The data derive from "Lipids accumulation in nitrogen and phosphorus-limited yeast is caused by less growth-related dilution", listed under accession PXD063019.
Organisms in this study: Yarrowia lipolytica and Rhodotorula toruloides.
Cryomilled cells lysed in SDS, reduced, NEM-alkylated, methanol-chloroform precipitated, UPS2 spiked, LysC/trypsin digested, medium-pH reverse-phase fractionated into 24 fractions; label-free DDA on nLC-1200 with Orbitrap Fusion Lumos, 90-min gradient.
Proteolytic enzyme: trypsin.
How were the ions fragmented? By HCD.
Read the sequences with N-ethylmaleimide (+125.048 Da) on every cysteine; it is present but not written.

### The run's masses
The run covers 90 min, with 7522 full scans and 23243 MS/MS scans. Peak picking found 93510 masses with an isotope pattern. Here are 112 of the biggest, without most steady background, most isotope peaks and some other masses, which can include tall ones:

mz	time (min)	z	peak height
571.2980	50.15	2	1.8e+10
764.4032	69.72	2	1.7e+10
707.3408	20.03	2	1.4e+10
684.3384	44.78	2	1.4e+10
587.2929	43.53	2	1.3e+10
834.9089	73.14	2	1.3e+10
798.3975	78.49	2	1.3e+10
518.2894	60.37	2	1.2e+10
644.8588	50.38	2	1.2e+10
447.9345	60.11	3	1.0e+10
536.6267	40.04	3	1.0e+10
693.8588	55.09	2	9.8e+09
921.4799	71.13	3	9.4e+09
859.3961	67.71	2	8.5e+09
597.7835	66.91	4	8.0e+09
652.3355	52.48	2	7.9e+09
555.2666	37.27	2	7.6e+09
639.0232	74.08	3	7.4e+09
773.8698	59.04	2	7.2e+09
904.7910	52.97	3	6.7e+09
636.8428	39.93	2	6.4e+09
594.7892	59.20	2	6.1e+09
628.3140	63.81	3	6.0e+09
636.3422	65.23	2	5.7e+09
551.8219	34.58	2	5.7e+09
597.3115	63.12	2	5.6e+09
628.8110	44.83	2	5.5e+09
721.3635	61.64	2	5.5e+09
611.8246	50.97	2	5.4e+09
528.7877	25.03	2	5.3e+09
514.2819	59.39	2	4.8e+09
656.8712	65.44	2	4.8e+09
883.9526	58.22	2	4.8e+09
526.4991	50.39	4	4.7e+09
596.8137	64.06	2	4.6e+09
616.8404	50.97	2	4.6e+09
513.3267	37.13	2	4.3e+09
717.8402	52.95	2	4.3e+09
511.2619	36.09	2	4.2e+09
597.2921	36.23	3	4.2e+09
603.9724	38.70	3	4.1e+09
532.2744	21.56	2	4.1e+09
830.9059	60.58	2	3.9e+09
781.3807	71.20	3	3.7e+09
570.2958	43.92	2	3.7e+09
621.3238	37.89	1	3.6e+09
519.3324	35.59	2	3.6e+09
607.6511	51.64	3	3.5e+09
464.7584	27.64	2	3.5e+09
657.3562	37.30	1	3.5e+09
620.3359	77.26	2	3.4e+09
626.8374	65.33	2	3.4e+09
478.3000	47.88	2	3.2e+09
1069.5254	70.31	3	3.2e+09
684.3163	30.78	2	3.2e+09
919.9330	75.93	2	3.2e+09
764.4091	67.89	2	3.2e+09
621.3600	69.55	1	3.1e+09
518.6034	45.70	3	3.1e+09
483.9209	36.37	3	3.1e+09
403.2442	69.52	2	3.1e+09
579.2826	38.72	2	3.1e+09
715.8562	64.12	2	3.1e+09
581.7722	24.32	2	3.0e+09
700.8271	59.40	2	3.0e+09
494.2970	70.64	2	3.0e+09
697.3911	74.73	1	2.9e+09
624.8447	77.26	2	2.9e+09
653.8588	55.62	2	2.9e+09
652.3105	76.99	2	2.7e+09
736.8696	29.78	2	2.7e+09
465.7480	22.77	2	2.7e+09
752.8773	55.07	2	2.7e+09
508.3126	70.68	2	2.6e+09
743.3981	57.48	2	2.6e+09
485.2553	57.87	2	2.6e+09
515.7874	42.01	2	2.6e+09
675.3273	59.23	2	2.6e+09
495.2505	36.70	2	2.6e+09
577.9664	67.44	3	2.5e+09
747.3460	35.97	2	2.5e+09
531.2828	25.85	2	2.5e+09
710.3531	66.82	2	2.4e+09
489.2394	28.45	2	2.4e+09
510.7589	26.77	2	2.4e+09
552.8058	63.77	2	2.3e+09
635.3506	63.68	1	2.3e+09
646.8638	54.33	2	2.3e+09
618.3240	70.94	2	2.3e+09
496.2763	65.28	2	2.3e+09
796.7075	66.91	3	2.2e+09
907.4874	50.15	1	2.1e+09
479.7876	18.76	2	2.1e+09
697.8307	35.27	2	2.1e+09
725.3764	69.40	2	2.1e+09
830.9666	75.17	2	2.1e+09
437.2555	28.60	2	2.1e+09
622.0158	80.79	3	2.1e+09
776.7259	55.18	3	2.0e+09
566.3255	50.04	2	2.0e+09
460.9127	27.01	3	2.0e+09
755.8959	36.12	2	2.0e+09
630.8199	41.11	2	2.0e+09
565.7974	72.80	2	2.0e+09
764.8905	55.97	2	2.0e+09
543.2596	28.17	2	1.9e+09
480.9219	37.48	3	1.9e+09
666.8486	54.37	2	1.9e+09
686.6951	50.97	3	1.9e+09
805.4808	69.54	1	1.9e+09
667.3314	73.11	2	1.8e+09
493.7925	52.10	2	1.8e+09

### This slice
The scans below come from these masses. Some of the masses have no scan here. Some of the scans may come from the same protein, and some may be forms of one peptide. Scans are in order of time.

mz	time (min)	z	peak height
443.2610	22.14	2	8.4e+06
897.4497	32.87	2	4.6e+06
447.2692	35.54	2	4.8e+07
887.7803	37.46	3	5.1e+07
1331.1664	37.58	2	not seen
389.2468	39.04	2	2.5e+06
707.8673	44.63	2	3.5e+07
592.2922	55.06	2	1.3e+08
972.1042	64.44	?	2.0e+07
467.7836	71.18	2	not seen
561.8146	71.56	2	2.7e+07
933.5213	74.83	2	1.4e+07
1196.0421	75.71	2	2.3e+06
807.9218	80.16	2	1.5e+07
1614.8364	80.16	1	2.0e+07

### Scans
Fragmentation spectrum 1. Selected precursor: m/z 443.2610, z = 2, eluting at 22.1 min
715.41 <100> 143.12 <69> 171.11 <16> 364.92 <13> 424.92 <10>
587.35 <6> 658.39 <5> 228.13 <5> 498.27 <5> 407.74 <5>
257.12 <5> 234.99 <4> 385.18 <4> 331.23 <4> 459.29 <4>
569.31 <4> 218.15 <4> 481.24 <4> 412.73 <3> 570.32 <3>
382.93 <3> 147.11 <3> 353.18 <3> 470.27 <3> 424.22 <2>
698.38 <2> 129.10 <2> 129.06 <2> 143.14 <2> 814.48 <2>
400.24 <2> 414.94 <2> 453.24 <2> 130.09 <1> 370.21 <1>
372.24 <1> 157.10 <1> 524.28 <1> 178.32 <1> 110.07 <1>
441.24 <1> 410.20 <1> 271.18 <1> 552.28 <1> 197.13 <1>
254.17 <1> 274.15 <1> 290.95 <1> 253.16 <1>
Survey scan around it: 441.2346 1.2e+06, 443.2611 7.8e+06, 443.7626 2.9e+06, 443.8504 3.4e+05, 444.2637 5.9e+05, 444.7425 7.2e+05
Peaks accounted for:
mz,ion
129.06,internal GA
129.10,y1-H2O
130.09,y1-NH3
143.12,a2
147.11,y1
157.10,internal VG
171.11,b2
218.15,y2
228.13,b3
257.12,internal QQ
331.23,y3
370.21,internal QQL
385.18,internal GAQQ
407.74,y8^2+
410.20,b5-NH3
459.29,y4
570.32,y5-NH3
587.35,y5
658.39,y6
698.38,y7-NH3
715.41,y7
814.48,y8
Peptide call: AVGAQQLAK
Probability correct: 0.99
Competing matches: none
From: Plasma membrane ATPase (FGENESH: predicted gene_4.96, A0A0K3C9M6)

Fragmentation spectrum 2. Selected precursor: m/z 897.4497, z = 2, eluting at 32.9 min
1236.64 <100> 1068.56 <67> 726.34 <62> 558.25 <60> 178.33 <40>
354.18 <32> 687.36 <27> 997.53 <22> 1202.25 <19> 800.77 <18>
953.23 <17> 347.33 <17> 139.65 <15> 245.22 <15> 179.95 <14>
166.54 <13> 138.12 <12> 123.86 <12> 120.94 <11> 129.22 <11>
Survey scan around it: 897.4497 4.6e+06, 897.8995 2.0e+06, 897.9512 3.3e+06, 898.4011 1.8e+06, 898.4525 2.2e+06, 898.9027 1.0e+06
Peaks accounted for:
mz,ion
354.18,internal PQQ
558.25,y5
687.36,b8
726.34,y7
997.53,b12
1068.56,b13
1236.64,b15
Peptide call: HAAPPAAAPAAAAPAPQQEG
Probability correct: 0.60
Competing matches: none
From: Plasma membrane ATPase (FGENESH: predicted gene_4.96, A0A0K3C9M6), if the peptide is right

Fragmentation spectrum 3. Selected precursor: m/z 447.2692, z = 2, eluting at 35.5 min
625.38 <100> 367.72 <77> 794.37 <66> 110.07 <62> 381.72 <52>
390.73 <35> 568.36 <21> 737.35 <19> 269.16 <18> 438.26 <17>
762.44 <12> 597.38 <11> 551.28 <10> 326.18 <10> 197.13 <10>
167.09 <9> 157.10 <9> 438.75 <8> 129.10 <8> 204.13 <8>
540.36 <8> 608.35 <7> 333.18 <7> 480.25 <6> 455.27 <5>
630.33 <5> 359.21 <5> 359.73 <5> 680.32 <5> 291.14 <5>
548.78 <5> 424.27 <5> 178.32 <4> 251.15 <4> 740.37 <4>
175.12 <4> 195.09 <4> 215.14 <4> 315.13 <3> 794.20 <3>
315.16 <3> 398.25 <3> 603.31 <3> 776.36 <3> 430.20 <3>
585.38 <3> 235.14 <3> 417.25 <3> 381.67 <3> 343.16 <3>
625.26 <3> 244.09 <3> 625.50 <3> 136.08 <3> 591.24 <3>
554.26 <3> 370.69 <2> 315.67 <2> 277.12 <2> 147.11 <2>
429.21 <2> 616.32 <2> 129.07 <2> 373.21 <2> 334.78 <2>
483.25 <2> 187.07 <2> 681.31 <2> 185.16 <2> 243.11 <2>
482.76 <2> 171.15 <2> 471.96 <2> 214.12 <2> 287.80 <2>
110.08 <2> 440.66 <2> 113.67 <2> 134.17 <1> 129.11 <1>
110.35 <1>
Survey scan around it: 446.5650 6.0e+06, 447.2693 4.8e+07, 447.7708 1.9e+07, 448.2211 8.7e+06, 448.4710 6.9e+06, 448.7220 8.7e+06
Peaks accounted for:
mz,ion
110.07,immonium H
167.09,internal GH-CO
195.09,internal GH
251.15,y2-H2O
269.16,y2
326.18,y3
373.21,b7-NH3^2+
381.72,b7^2+
398.25,b3
438.26,parent-H2O^2+
438.75,parent-NH3^2+
455.27,b4
540.36,a5
568.36,b5
597.38,a6
608.35,b6-NH3
625.38,b6
762.44,b7
Peptide call: RLQGLGHL
Probability correct: 0.95
Competing matches: none
From: Plasma membrane ATPase (FGENESH: predicted gene_4.96, A0A0K3C9M6)

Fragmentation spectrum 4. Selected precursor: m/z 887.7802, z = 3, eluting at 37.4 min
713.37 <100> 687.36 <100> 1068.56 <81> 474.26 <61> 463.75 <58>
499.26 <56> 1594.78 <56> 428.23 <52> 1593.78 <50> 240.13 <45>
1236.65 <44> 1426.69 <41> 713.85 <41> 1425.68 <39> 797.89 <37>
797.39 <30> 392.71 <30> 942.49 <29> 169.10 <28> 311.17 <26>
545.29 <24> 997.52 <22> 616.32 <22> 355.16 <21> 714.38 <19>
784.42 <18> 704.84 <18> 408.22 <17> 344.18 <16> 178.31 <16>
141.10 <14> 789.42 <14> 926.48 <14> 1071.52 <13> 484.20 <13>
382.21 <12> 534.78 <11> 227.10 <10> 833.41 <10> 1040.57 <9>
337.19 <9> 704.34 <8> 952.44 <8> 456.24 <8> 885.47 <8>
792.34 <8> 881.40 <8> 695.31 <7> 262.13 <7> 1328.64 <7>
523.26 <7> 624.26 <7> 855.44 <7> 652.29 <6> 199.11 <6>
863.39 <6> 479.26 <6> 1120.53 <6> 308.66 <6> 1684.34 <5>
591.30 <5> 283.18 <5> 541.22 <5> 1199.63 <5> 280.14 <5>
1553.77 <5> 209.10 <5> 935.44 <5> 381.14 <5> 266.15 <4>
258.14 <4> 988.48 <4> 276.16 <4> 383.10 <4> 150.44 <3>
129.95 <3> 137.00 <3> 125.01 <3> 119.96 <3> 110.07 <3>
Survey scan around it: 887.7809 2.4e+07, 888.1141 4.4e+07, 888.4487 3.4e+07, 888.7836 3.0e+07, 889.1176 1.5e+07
Peaks accounted for:
mz,ion
110.07,immonium H
141.10,internal AP-CO
169.10,internal AP
199.11,internal PT
209.10,b2
240.13,internal AAP
258.14,y2-H2O
262.13,b3-H2O
266.15,internal APP
276.16,y2
280.14,b3
308.66,b7^2+
311.17,internal PAAA
337.19,internal AAPP
344.18,b8^2+
355.16,internal PQQ[Deamidated]
382.21,internal PAAAA
392.71,b9^2+
408.22,internal PPAAA
428.23,b10^2+
456.24,y4-H2O
463.75,b11^2+
484.20,internal PQQ[Deamidated]E
499.26,b12^2+
534.78,b13^2+
541.22,internal PQQ[Deamidated]EG
616.32,b7
652.29,internal PAPQQ[Deamidated]E
687.36,b8
704.34,y14-H2O^2+
704.84,y14-NH3^2+
784.42,b9
797.39,y16^2+
797.89,y16^2+ 13C
885.47,y9
926.48,b11
942.49,y10
997.52,b12
1068.56,b13
1071.52,y11
1236.65,b15
1328.64,y13
1425.68,y14
1426.69,y14 13C
1593.78,y16
1594.78,y16 13C
Peptide call: HAAPPAAAPAAAAPAPQQ[Deamidated]EGTAPAAPTEK
Probability correct: 0.55
Competing matches: HAAPPAAAPAAAAPAPQ[Deamidated]QEGTAPAAPTEK (0.45)
Positional isomers that this scan does not fully resolve.
From: Plasma membrane ATPase (FGENESH: predicted gene_4.96, A0A0K3C9M6)

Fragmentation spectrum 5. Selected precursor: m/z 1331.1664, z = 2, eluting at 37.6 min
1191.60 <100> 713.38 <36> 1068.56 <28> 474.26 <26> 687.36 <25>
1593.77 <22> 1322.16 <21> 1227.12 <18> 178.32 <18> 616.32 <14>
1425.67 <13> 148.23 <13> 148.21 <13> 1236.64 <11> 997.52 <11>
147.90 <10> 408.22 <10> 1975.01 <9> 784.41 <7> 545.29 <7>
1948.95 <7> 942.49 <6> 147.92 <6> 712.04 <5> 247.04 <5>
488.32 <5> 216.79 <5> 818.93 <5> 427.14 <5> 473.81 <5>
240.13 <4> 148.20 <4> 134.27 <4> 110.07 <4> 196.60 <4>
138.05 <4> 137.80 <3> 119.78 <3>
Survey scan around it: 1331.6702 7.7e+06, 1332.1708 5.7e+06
Peaks accounted for:
mz,ion
110.07,immonium H
240.13,internal AAP
408.22,internal PPAAA
474.26,y4
545.29,b6
616.32,b7
687.36,b8
713.38,y7
784.41,b9
942.49,y10
997.52,b12
1068.56,b13
1191.60,y26^2+
1227.12,y27^2+
1236.64,b15
1322.16,parent-H2O^2+
1425.67,y14
1593.77,y16
1948.95,b22
Peptide call: HAAPPAAAPAAAAPAPQQ[Deamidated]EGTAPAAPTEK
Probability correct: 0.45
Competing matches: HAAPPAAAPAAAAPAPQ[Deamidated]QEGTAPAAPTEK (0.45)
Positional isomers that this scan does not fully resolve.
From: Plasma membrane ATPase (FGENESH: predicted gene_4.96, A0A0K3C9M6)

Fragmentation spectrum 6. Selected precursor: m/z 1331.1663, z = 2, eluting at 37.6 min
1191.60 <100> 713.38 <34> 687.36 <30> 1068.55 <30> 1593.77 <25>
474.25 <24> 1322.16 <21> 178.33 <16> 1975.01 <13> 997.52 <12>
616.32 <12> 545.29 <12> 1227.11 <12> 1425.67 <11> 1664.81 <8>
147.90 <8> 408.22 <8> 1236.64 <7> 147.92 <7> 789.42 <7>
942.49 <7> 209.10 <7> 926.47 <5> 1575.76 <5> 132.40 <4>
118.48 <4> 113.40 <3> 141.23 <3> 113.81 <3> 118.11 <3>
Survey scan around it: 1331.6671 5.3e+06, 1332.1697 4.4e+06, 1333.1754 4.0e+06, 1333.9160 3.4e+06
Peaks accounted for:
mz,ion
209.10,b2
408.22,internal PPAAA
474.25,b5
545.29,b6
616.32,b7
687.36,b8
713.38,y7
942.49,y10
997.52,b12
1068.55,b13
1191.60,y26^2+
1227.11,y27^2+
1236.64,b15
1322.16,parent-H2O^2+
1425.67,y14
1575.76,y16-H2O
1593.77,y16
1664.81,y17
1975.01,y21
Peptide call: HAAPPAAAPAAAAPAPQQ[Deamidated]EGTAPAAPTEK
Probability correct: 0.45
Competing matches: HAAPPAAAPAAAAPAPQ[Deamidated]QEGTAPAAPTEK (0.45)
Positional isomers that this scan does not fully resolve.
From: Plasma membrane ATPase (FGENESH: predicted gene_4.96, A0A0K3C9M6)

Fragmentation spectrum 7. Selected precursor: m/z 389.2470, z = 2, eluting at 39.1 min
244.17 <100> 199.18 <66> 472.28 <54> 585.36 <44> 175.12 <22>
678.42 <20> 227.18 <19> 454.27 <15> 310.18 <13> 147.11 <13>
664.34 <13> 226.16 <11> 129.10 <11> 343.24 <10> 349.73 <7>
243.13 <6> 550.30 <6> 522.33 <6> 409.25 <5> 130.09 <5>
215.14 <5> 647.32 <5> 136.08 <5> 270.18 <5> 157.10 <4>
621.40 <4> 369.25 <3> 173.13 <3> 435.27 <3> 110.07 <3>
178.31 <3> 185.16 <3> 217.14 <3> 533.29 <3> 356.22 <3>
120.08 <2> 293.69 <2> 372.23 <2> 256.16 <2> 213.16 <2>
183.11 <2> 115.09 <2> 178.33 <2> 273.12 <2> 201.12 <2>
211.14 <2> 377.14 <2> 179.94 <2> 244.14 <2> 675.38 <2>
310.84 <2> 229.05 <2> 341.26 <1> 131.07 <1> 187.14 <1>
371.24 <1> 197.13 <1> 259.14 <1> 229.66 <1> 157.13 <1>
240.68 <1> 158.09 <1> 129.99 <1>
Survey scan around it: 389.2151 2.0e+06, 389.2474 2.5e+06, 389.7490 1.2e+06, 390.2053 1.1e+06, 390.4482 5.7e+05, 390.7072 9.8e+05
Peaks accounted for:
mz,ion
129.10,a2
130.09,y1-NH3
136.08,immonium Y
147.11,y1
157.10,b2
256.16,b3
310.18,y2
341.26,a4
369.25,b4
409.25,y3
522.33,y4
621.40,y5
678.42,y6
Peptide call: VGVIVYK
Probability correct: 0.99
Competing matches: none
From: RHTO0S19e02322g1_1 (FGENESH: predicted gene_13.216, A0A061BL35)

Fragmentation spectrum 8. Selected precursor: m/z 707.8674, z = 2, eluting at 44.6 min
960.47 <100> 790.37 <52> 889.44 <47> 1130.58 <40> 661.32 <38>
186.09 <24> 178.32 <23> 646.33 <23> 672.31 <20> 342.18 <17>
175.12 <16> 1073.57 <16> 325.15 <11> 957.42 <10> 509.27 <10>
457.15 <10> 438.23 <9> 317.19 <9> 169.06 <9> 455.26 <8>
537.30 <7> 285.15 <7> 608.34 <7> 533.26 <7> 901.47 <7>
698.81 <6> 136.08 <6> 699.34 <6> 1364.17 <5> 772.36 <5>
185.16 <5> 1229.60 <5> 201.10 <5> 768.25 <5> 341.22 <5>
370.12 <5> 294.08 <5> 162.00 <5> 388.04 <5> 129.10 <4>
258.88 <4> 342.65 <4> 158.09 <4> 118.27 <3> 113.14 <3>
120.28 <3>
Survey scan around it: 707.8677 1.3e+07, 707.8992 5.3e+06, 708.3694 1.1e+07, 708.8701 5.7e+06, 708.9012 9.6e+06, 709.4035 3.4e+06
Peaks accounted for:
mz,ion
158.09,a2
169.06,b2-NH3
175.12,y1
186.09,b2
285.15,b3
317.19,y3
325.15,b4-NH3
341.22,internal VGIA
342.18,b4
438.23,b5-NH3
455.26,b5
509.27,b6-NH3
533.26,y5
608.34,b7-NH3
661.32,y7
699.34,parent-NH3^2+
772.36,y8-H2O
790.37,y8
889.44,y9
960.47,y10
1073.57,y11
1130.58,y12
Peptide call: ANVGIAVEGATDAAR
Probability correct: 0.98
Competing matches: none
From: Plasma membrane ATPase (FGENESH: predicted gene_4.96, A0A0K3C9M6)

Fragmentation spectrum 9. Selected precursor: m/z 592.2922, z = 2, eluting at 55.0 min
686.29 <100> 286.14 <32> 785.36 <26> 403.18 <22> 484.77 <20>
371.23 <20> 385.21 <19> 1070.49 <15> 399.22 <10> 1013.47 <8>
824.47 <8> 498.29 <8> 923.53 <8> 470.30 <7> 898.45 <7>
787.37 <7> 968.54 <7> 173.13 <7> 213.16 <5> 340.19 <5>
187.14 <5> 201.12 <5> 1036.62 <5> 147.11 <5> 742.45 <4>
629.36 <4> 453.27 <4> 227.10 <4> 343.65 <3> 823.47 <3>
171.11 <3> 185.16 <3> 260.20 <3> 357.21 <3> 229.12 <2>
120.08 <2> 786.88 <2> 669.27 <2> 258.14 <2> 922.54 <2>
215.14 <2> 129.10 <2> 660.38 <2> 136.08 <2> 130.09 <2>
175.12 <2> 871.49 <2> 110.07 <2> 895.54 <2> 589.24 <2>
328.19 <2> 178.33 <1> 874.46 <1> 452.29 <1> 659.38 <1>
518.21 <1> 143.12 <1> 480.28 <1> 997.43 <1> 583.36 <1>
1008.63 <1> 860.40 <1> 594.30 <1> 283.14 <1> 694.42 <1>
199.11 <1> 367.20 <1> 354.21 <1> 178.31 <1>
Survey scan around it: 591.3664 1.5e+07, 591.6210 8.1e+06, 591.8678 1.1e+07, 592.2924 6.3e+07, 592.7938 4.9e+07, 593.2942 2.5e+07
Peaks accounted for:
mz,ion
143.12,a2
171.11,b2
175.12,y1
185.16,internal IV-CO
201.12,internal DI-CO
213.16,internal IV
229.12,internal DI
258.14,a3
286.14,b3
328.19,internal DIV
343.65,y5^2+
371.23,a4
385.21,internal GDIV
399.22,b4
403.18,y2
470.30,a5
480.28,b5-H2O
498.29,b5
518.21,y3
589.24,y4
669.27,y5-NH3
686.29,y5
785.36,y6
898.45,y7
1013.47,y8
1070.49,y9
Peptide call: IGDIVPADCR
Probability correct: 0.99
Competing matches: none
From: Plasma membrane ATPase (FGENESH: predicted gene_4.96, A0A0K3C9M6)

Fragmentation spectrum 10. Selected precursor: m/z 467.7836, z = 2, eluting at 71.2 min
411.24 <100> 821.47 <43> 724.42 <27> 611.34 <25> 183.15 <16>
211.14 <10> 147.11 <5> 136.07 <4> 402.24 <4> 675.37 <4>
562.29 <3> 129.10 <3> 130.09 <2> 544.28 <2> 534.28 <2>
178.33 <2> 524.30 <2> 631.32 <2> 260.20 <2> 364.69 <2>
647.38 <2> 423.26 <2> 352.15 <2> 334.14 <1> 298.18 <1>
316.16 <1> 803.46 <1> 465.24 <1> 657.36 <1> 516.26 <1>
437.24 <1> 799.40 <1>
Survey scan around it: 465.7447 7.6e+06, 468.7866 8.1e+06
Peaks accounted for:
mz,ion
129.10,y1-H2O
130.09,y1-NH3
136.07,immonium Y
147.11,y1
183.15,a2
211.14,b2
260.20,y2
298.18,internal PLS
334.14,internal STY-H2O
352.15,internal STY
402.24,y7-H2O^2+
411.24,y7^2+
423.26,y3
465.24,internal LSTY
524.30,y4
562.29,internal PLSTY
611.34,y5
647.38,a6
657.36,b6-H2O
675.37,b6
724.42,y6
803.46,y7-H2O
821.47,y7
Peptide call: IPLSTYLK
Probability correct: 0.99
Competing matches: none
From: RHTO0S19e02322g1_1 (FGENESH: predicted gene_13.216, A0A061BL35)

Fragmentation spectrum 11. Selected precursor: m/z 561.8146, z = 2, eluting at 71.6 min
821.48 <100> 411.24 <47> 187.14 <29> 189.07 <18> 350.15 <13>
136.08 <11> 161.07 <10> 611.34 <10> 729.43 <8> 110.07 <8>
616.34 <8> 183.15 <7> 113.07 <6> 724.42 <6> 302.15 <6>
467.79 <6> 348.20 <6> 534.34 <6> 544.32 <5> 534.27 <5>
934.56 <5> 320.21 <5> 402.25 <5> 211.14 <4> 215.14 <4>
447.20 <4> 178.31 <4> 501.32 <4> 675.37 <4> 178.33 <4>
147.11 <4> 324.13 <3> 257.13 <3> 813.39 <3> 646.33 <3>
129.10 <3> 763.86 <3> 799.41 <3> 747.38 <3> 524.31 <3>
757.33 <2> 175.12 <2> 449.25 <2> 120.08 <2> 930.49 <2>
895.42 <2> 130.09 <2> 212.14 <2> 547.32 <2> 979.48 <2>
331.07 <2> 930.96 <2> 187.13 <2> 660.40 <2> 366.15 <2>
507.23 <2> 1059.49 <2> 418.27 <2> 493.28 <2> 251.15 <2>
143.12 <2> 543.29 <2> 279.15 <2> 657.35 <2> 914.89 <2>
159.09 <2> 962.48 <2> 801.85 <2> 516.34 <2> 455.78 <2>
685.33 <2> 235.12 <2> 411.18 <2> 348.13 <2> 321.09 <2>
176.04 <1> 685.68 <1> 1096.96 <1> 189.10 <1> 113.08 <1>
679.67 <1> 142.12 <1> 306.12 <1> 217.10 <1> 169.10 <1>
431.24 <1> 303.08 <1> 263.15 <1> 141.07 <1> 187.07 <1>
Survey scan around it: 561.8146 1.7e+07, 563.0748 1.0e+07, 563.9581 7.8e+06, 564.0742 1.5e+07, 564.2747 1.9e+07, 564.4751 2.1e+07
Compared with scan 10, the neutral mass is about 188.06 Da heavier. The peaks in common include that scan's y1, y4, y5, y6, y7 and y7^2+.
Peaks accounted for:
mz,ion
129.10,y1-H2O
130.09,y1-NH3
136.08,immonium Y
147.11,y1
161.07,a2
183.15,internal IP-CO
189.07,b2
211.14,internal IP
302.15,b3
411.24,y7^2+
467.79,y8^2+
524.31,y4
611.34,y5
675.37,internal PLSTYL
724.42,y6
821.48,y7
934.56,y8
Peptide call: GMIPLSTYLK
Probability correct: 0.99
Competing matches: none
From: RHTO0S19e02322g1_1 (FGENESH: predicted gene_13.216, A0A061BL35)

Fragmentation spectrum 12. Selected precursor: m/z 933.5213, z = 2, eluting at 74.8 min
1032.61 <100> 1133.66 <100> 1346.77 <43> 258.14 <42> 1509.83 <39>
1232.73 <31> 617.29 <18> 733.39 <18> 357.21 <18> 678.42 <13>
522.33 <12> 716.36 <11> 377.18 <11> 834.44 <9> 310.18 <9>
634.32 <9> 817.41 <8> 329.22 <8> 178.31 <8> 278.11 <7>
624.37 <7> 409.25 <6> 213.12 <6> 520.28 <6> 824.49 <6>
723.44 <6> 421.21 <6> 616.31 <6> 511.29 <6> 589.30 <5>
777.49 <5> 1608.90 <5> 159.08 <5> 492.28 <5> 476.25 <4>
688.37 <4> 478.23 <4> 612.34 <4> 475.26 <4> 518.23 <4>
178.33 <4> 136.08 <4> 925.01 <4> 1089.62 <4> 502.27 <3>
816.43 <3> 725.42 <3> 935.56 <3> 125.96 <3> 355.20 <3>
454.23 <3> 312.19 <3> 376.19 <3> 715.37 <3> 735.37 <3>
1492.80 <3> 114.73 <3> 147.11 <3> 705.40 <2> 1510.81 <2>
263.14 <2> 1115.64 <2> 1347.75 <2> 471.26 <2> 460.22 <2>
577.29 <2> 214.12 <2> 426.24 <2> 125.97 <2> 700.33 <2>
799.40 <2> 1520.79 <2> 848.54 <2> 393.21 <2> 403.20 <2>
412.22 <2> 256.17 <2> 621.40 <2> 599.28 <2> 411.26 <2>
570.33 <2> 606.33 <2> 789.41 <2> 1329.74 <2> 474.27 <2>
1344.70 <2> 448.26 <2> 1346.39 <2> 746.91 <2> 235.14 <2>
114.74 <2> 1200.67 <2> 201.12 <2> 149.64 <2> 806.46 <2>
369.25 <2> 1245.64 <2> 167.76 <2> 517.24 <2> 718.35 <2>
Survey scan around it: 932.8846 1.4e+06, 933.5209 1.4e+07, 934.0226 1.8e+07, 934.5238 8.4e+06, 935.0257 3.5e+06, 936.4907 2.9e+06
Against scan 7, this peptide measures about 1088.55 Da heavier. The peaks in common include scan 7's y1, y2, y3, y4, y5 and y6. Moved by the same mass: scan 7's b2 to 1245.64 (b13 here), b3 to 1344.70 (b14 here).
Peaks accounted for:
mz,ion
136.08,immonium Y
147.11,y1
159.08,b2
201.12,internal VT
214.12,internal NV
235.14,internal VY-CO
256.17,internal GVV
258.14,b3
263.14,internal VY
278.11,internal YN
310.18,y2
329.22,a4
355.20,internal PSAV
357.21,b4
369.25,internal VGVI
377.18,internal VYN
409.25,y3
412.22,internal NVTP
476.25,internal VVYN
478.23,internal YNVT
492.28,a5
502.27,b5-H2O
511.29,internal PSAVGV
520.28,b5
522.33,y4
616.31,b6-H2O
617.29,b6-NH3
621.40,y5
634.32,b6
678.42,y6
715.37,b7-H2O
716.36,b7-NH3
733.39,b7
746.91,y14-NH3^2+
777.49,y7
816.43,b8-H2O
817.41,b8-NH3
834.44,b8
925.01,parent-NH3^2+
935.56,y9
1032.61,y10
1115.64,y11-H2O
1133.66,y11
1232.73,y12
1245.64,b13
1329.74,y13-NH3
1344.70,b14
1346.77,y13
1492.80,y14-NH3
1509.83,y14
1608.90,y15
Peptide call: TGVVYNVTPSAVGVIVYK
Probability correct: 0.99
Competing matches: none
From: RHTO0S19e02322g1_1 (FGENESH: predicted gene_13.216, A0A061BL35)

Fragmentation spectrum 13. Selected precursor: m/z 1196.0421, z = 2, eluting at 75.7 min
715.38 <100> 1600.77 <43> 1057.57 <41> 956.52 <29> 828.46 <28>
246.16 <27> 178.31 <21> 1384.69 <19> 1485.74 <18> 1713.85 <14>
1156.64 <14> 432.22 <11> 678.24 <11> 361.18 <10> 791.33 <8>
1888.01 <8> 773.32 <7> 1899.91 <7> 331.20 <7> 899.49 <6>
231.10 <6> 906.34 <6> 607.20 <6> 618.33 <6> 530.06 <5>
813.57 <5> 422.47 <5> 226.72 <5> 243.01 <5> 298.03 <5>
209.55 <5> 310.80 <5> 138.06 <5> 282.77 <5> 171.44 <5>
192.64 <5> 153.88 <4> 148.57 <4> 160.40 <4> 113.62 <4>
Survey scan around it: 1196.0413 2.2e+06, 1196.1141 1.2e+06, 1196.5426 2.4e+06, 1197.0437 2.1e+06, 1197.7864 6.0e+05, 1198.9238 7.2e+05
Peaks accounted for:
mz,ion
231.10,b2
246.16,y2
361.18,y3
432.22,y4
607.20,b5
618.33,y6
678.24,b6
715.38,y7
773.32,b7-H2O
791.33,b7
828.46,y8
899.49,y9
906.34,b8
956.52,y10
1057.57,y11
1156.64,y12
1384.69,y13
1485.74,y14
1600.77,y15
1713.85,y16
1899.91,y18
Peptide call: TENM[Oxidation]DAIDTCVTGALPSVADAR
Probability correct: 0.99
Competing matches: none
From: Plasma membrane ATPase (FGENESH: predicted gene_4.96, A0A0K3C9M6)

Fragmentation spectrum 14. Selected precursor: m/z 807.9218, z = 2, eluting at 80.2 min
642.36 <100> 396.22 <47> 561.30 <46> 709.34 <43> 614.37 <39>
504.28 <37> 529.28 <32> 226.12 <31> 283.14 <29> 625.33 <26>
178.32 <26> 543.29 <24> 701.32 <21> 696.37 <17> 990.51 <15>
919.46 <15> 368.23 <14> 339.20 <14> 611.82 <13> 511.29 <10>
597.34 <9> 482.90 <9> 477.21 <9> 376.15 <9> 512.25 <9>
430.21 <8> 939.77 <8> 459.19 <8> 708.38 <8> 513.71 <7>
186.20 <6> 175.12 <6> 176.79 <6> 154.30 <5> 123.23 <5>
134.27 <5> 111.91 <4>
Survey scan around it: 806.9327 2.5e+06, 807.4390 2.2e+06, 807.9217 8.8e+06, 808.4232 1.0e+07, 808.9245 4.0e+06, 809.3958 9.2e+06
Peaks accounted for:
mz,ion
283.14,b3
376.15,internal PYD
511.29,internal PQTLA
512.25,b5
597.34,a6
625.33,b6
696.37,b7
709.34,y6
919.46,y8
990.51,y9
Peptide call: NAPQTLAPIPYDTTI
Probability correct: 0.90
Competing matches: none
From: RHTO0S19e02322g1_1 (FGENESH: predicted gene_13.216, A0A061BL35)

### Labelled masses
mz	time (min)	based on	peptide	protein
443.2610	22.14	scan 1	AVGAQQLAK	Plasma membrane ATPase (A0A0K3C9M6)
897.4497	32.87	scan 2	HAAPPAAAPAAAAPAPQQEG (uncertain)	Plasma membrane ATPase (A0A0K3C9M6), if the peptide is right
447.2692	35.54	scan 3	RLQGLGHL	Plasma membrane ATPase (A0A0K3C9M6)
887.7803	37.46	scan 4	HAAPPAAAPAAAAPAPQQ[Deamidated]EGTAPAAPTEK (site uncertain)	Plasma membrane ATPase (A0A0K3C9M6)
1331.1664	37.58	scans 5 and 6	HAAPPAAAPAAAAPAPQQ[Deamidated]EGTAPAAPTEK (site uncertain)	Plasma membrane ATPase (A0A0K3C9M6)
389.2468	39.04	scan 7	VGVIVYK	RHTO0S19e02322g1_1 (A0A061BL35)
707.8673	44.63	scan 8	ANVGIAVEGATDAAR	Plasma membrane ATPase (A0A0K3C9M6)
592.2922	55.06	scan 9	IGDIVPADCR	Plasma membrane ATPase (A0A0K3C9M6)
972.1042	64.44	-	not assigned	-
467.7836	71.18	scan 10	IPLSTYLK	RHTO0S19e02322g1_1 (A0A061BL35)
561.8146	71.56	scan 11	GMIPLSTYLK	RHTO0S19e02322g1_1 (A0A061BL35)
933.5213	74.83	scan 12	TGVVYNVTPSAVGVIVYK	RHTO0S19e02322g1_1 (A0A061BL35)
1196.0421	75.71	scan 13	TENM[Oxidation]DAIDTCVTGALPSVADAR	Plasma membrane ATPase (A0A0K3C9M6)
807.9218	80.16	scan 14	NAPQTLAPIPYDTTI	RHTO0S19e02322g1_1 (A0A061BL35)
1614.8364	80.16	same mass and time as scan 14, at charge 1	NAPQTLAPIPYDTTI	RHTO0S19e02322g1_1 (A0A061BL35)

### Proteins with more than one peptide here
- Scans 1, 3, 4, 5, 6, 8, 9 and 13: 6 peptides of Plasma membrane ATPase (FGENESH: predicted gene_4.96, A0A0K3C9M6). These scans cover residues 21-49, 233-242, 374-382, 443-464, 653-660 and 677-691 of its 1001 residues. Scan 2 may belong here too.
- Scans 7, 10, 11, 12 and 14: 5 peptides of RHTO0S19e02322g1_1 (FGENESH: predicted gene_13.216, A0A061BL35). These scans cover residues 23-32, 61-78 and 146-160 of its 160 residues.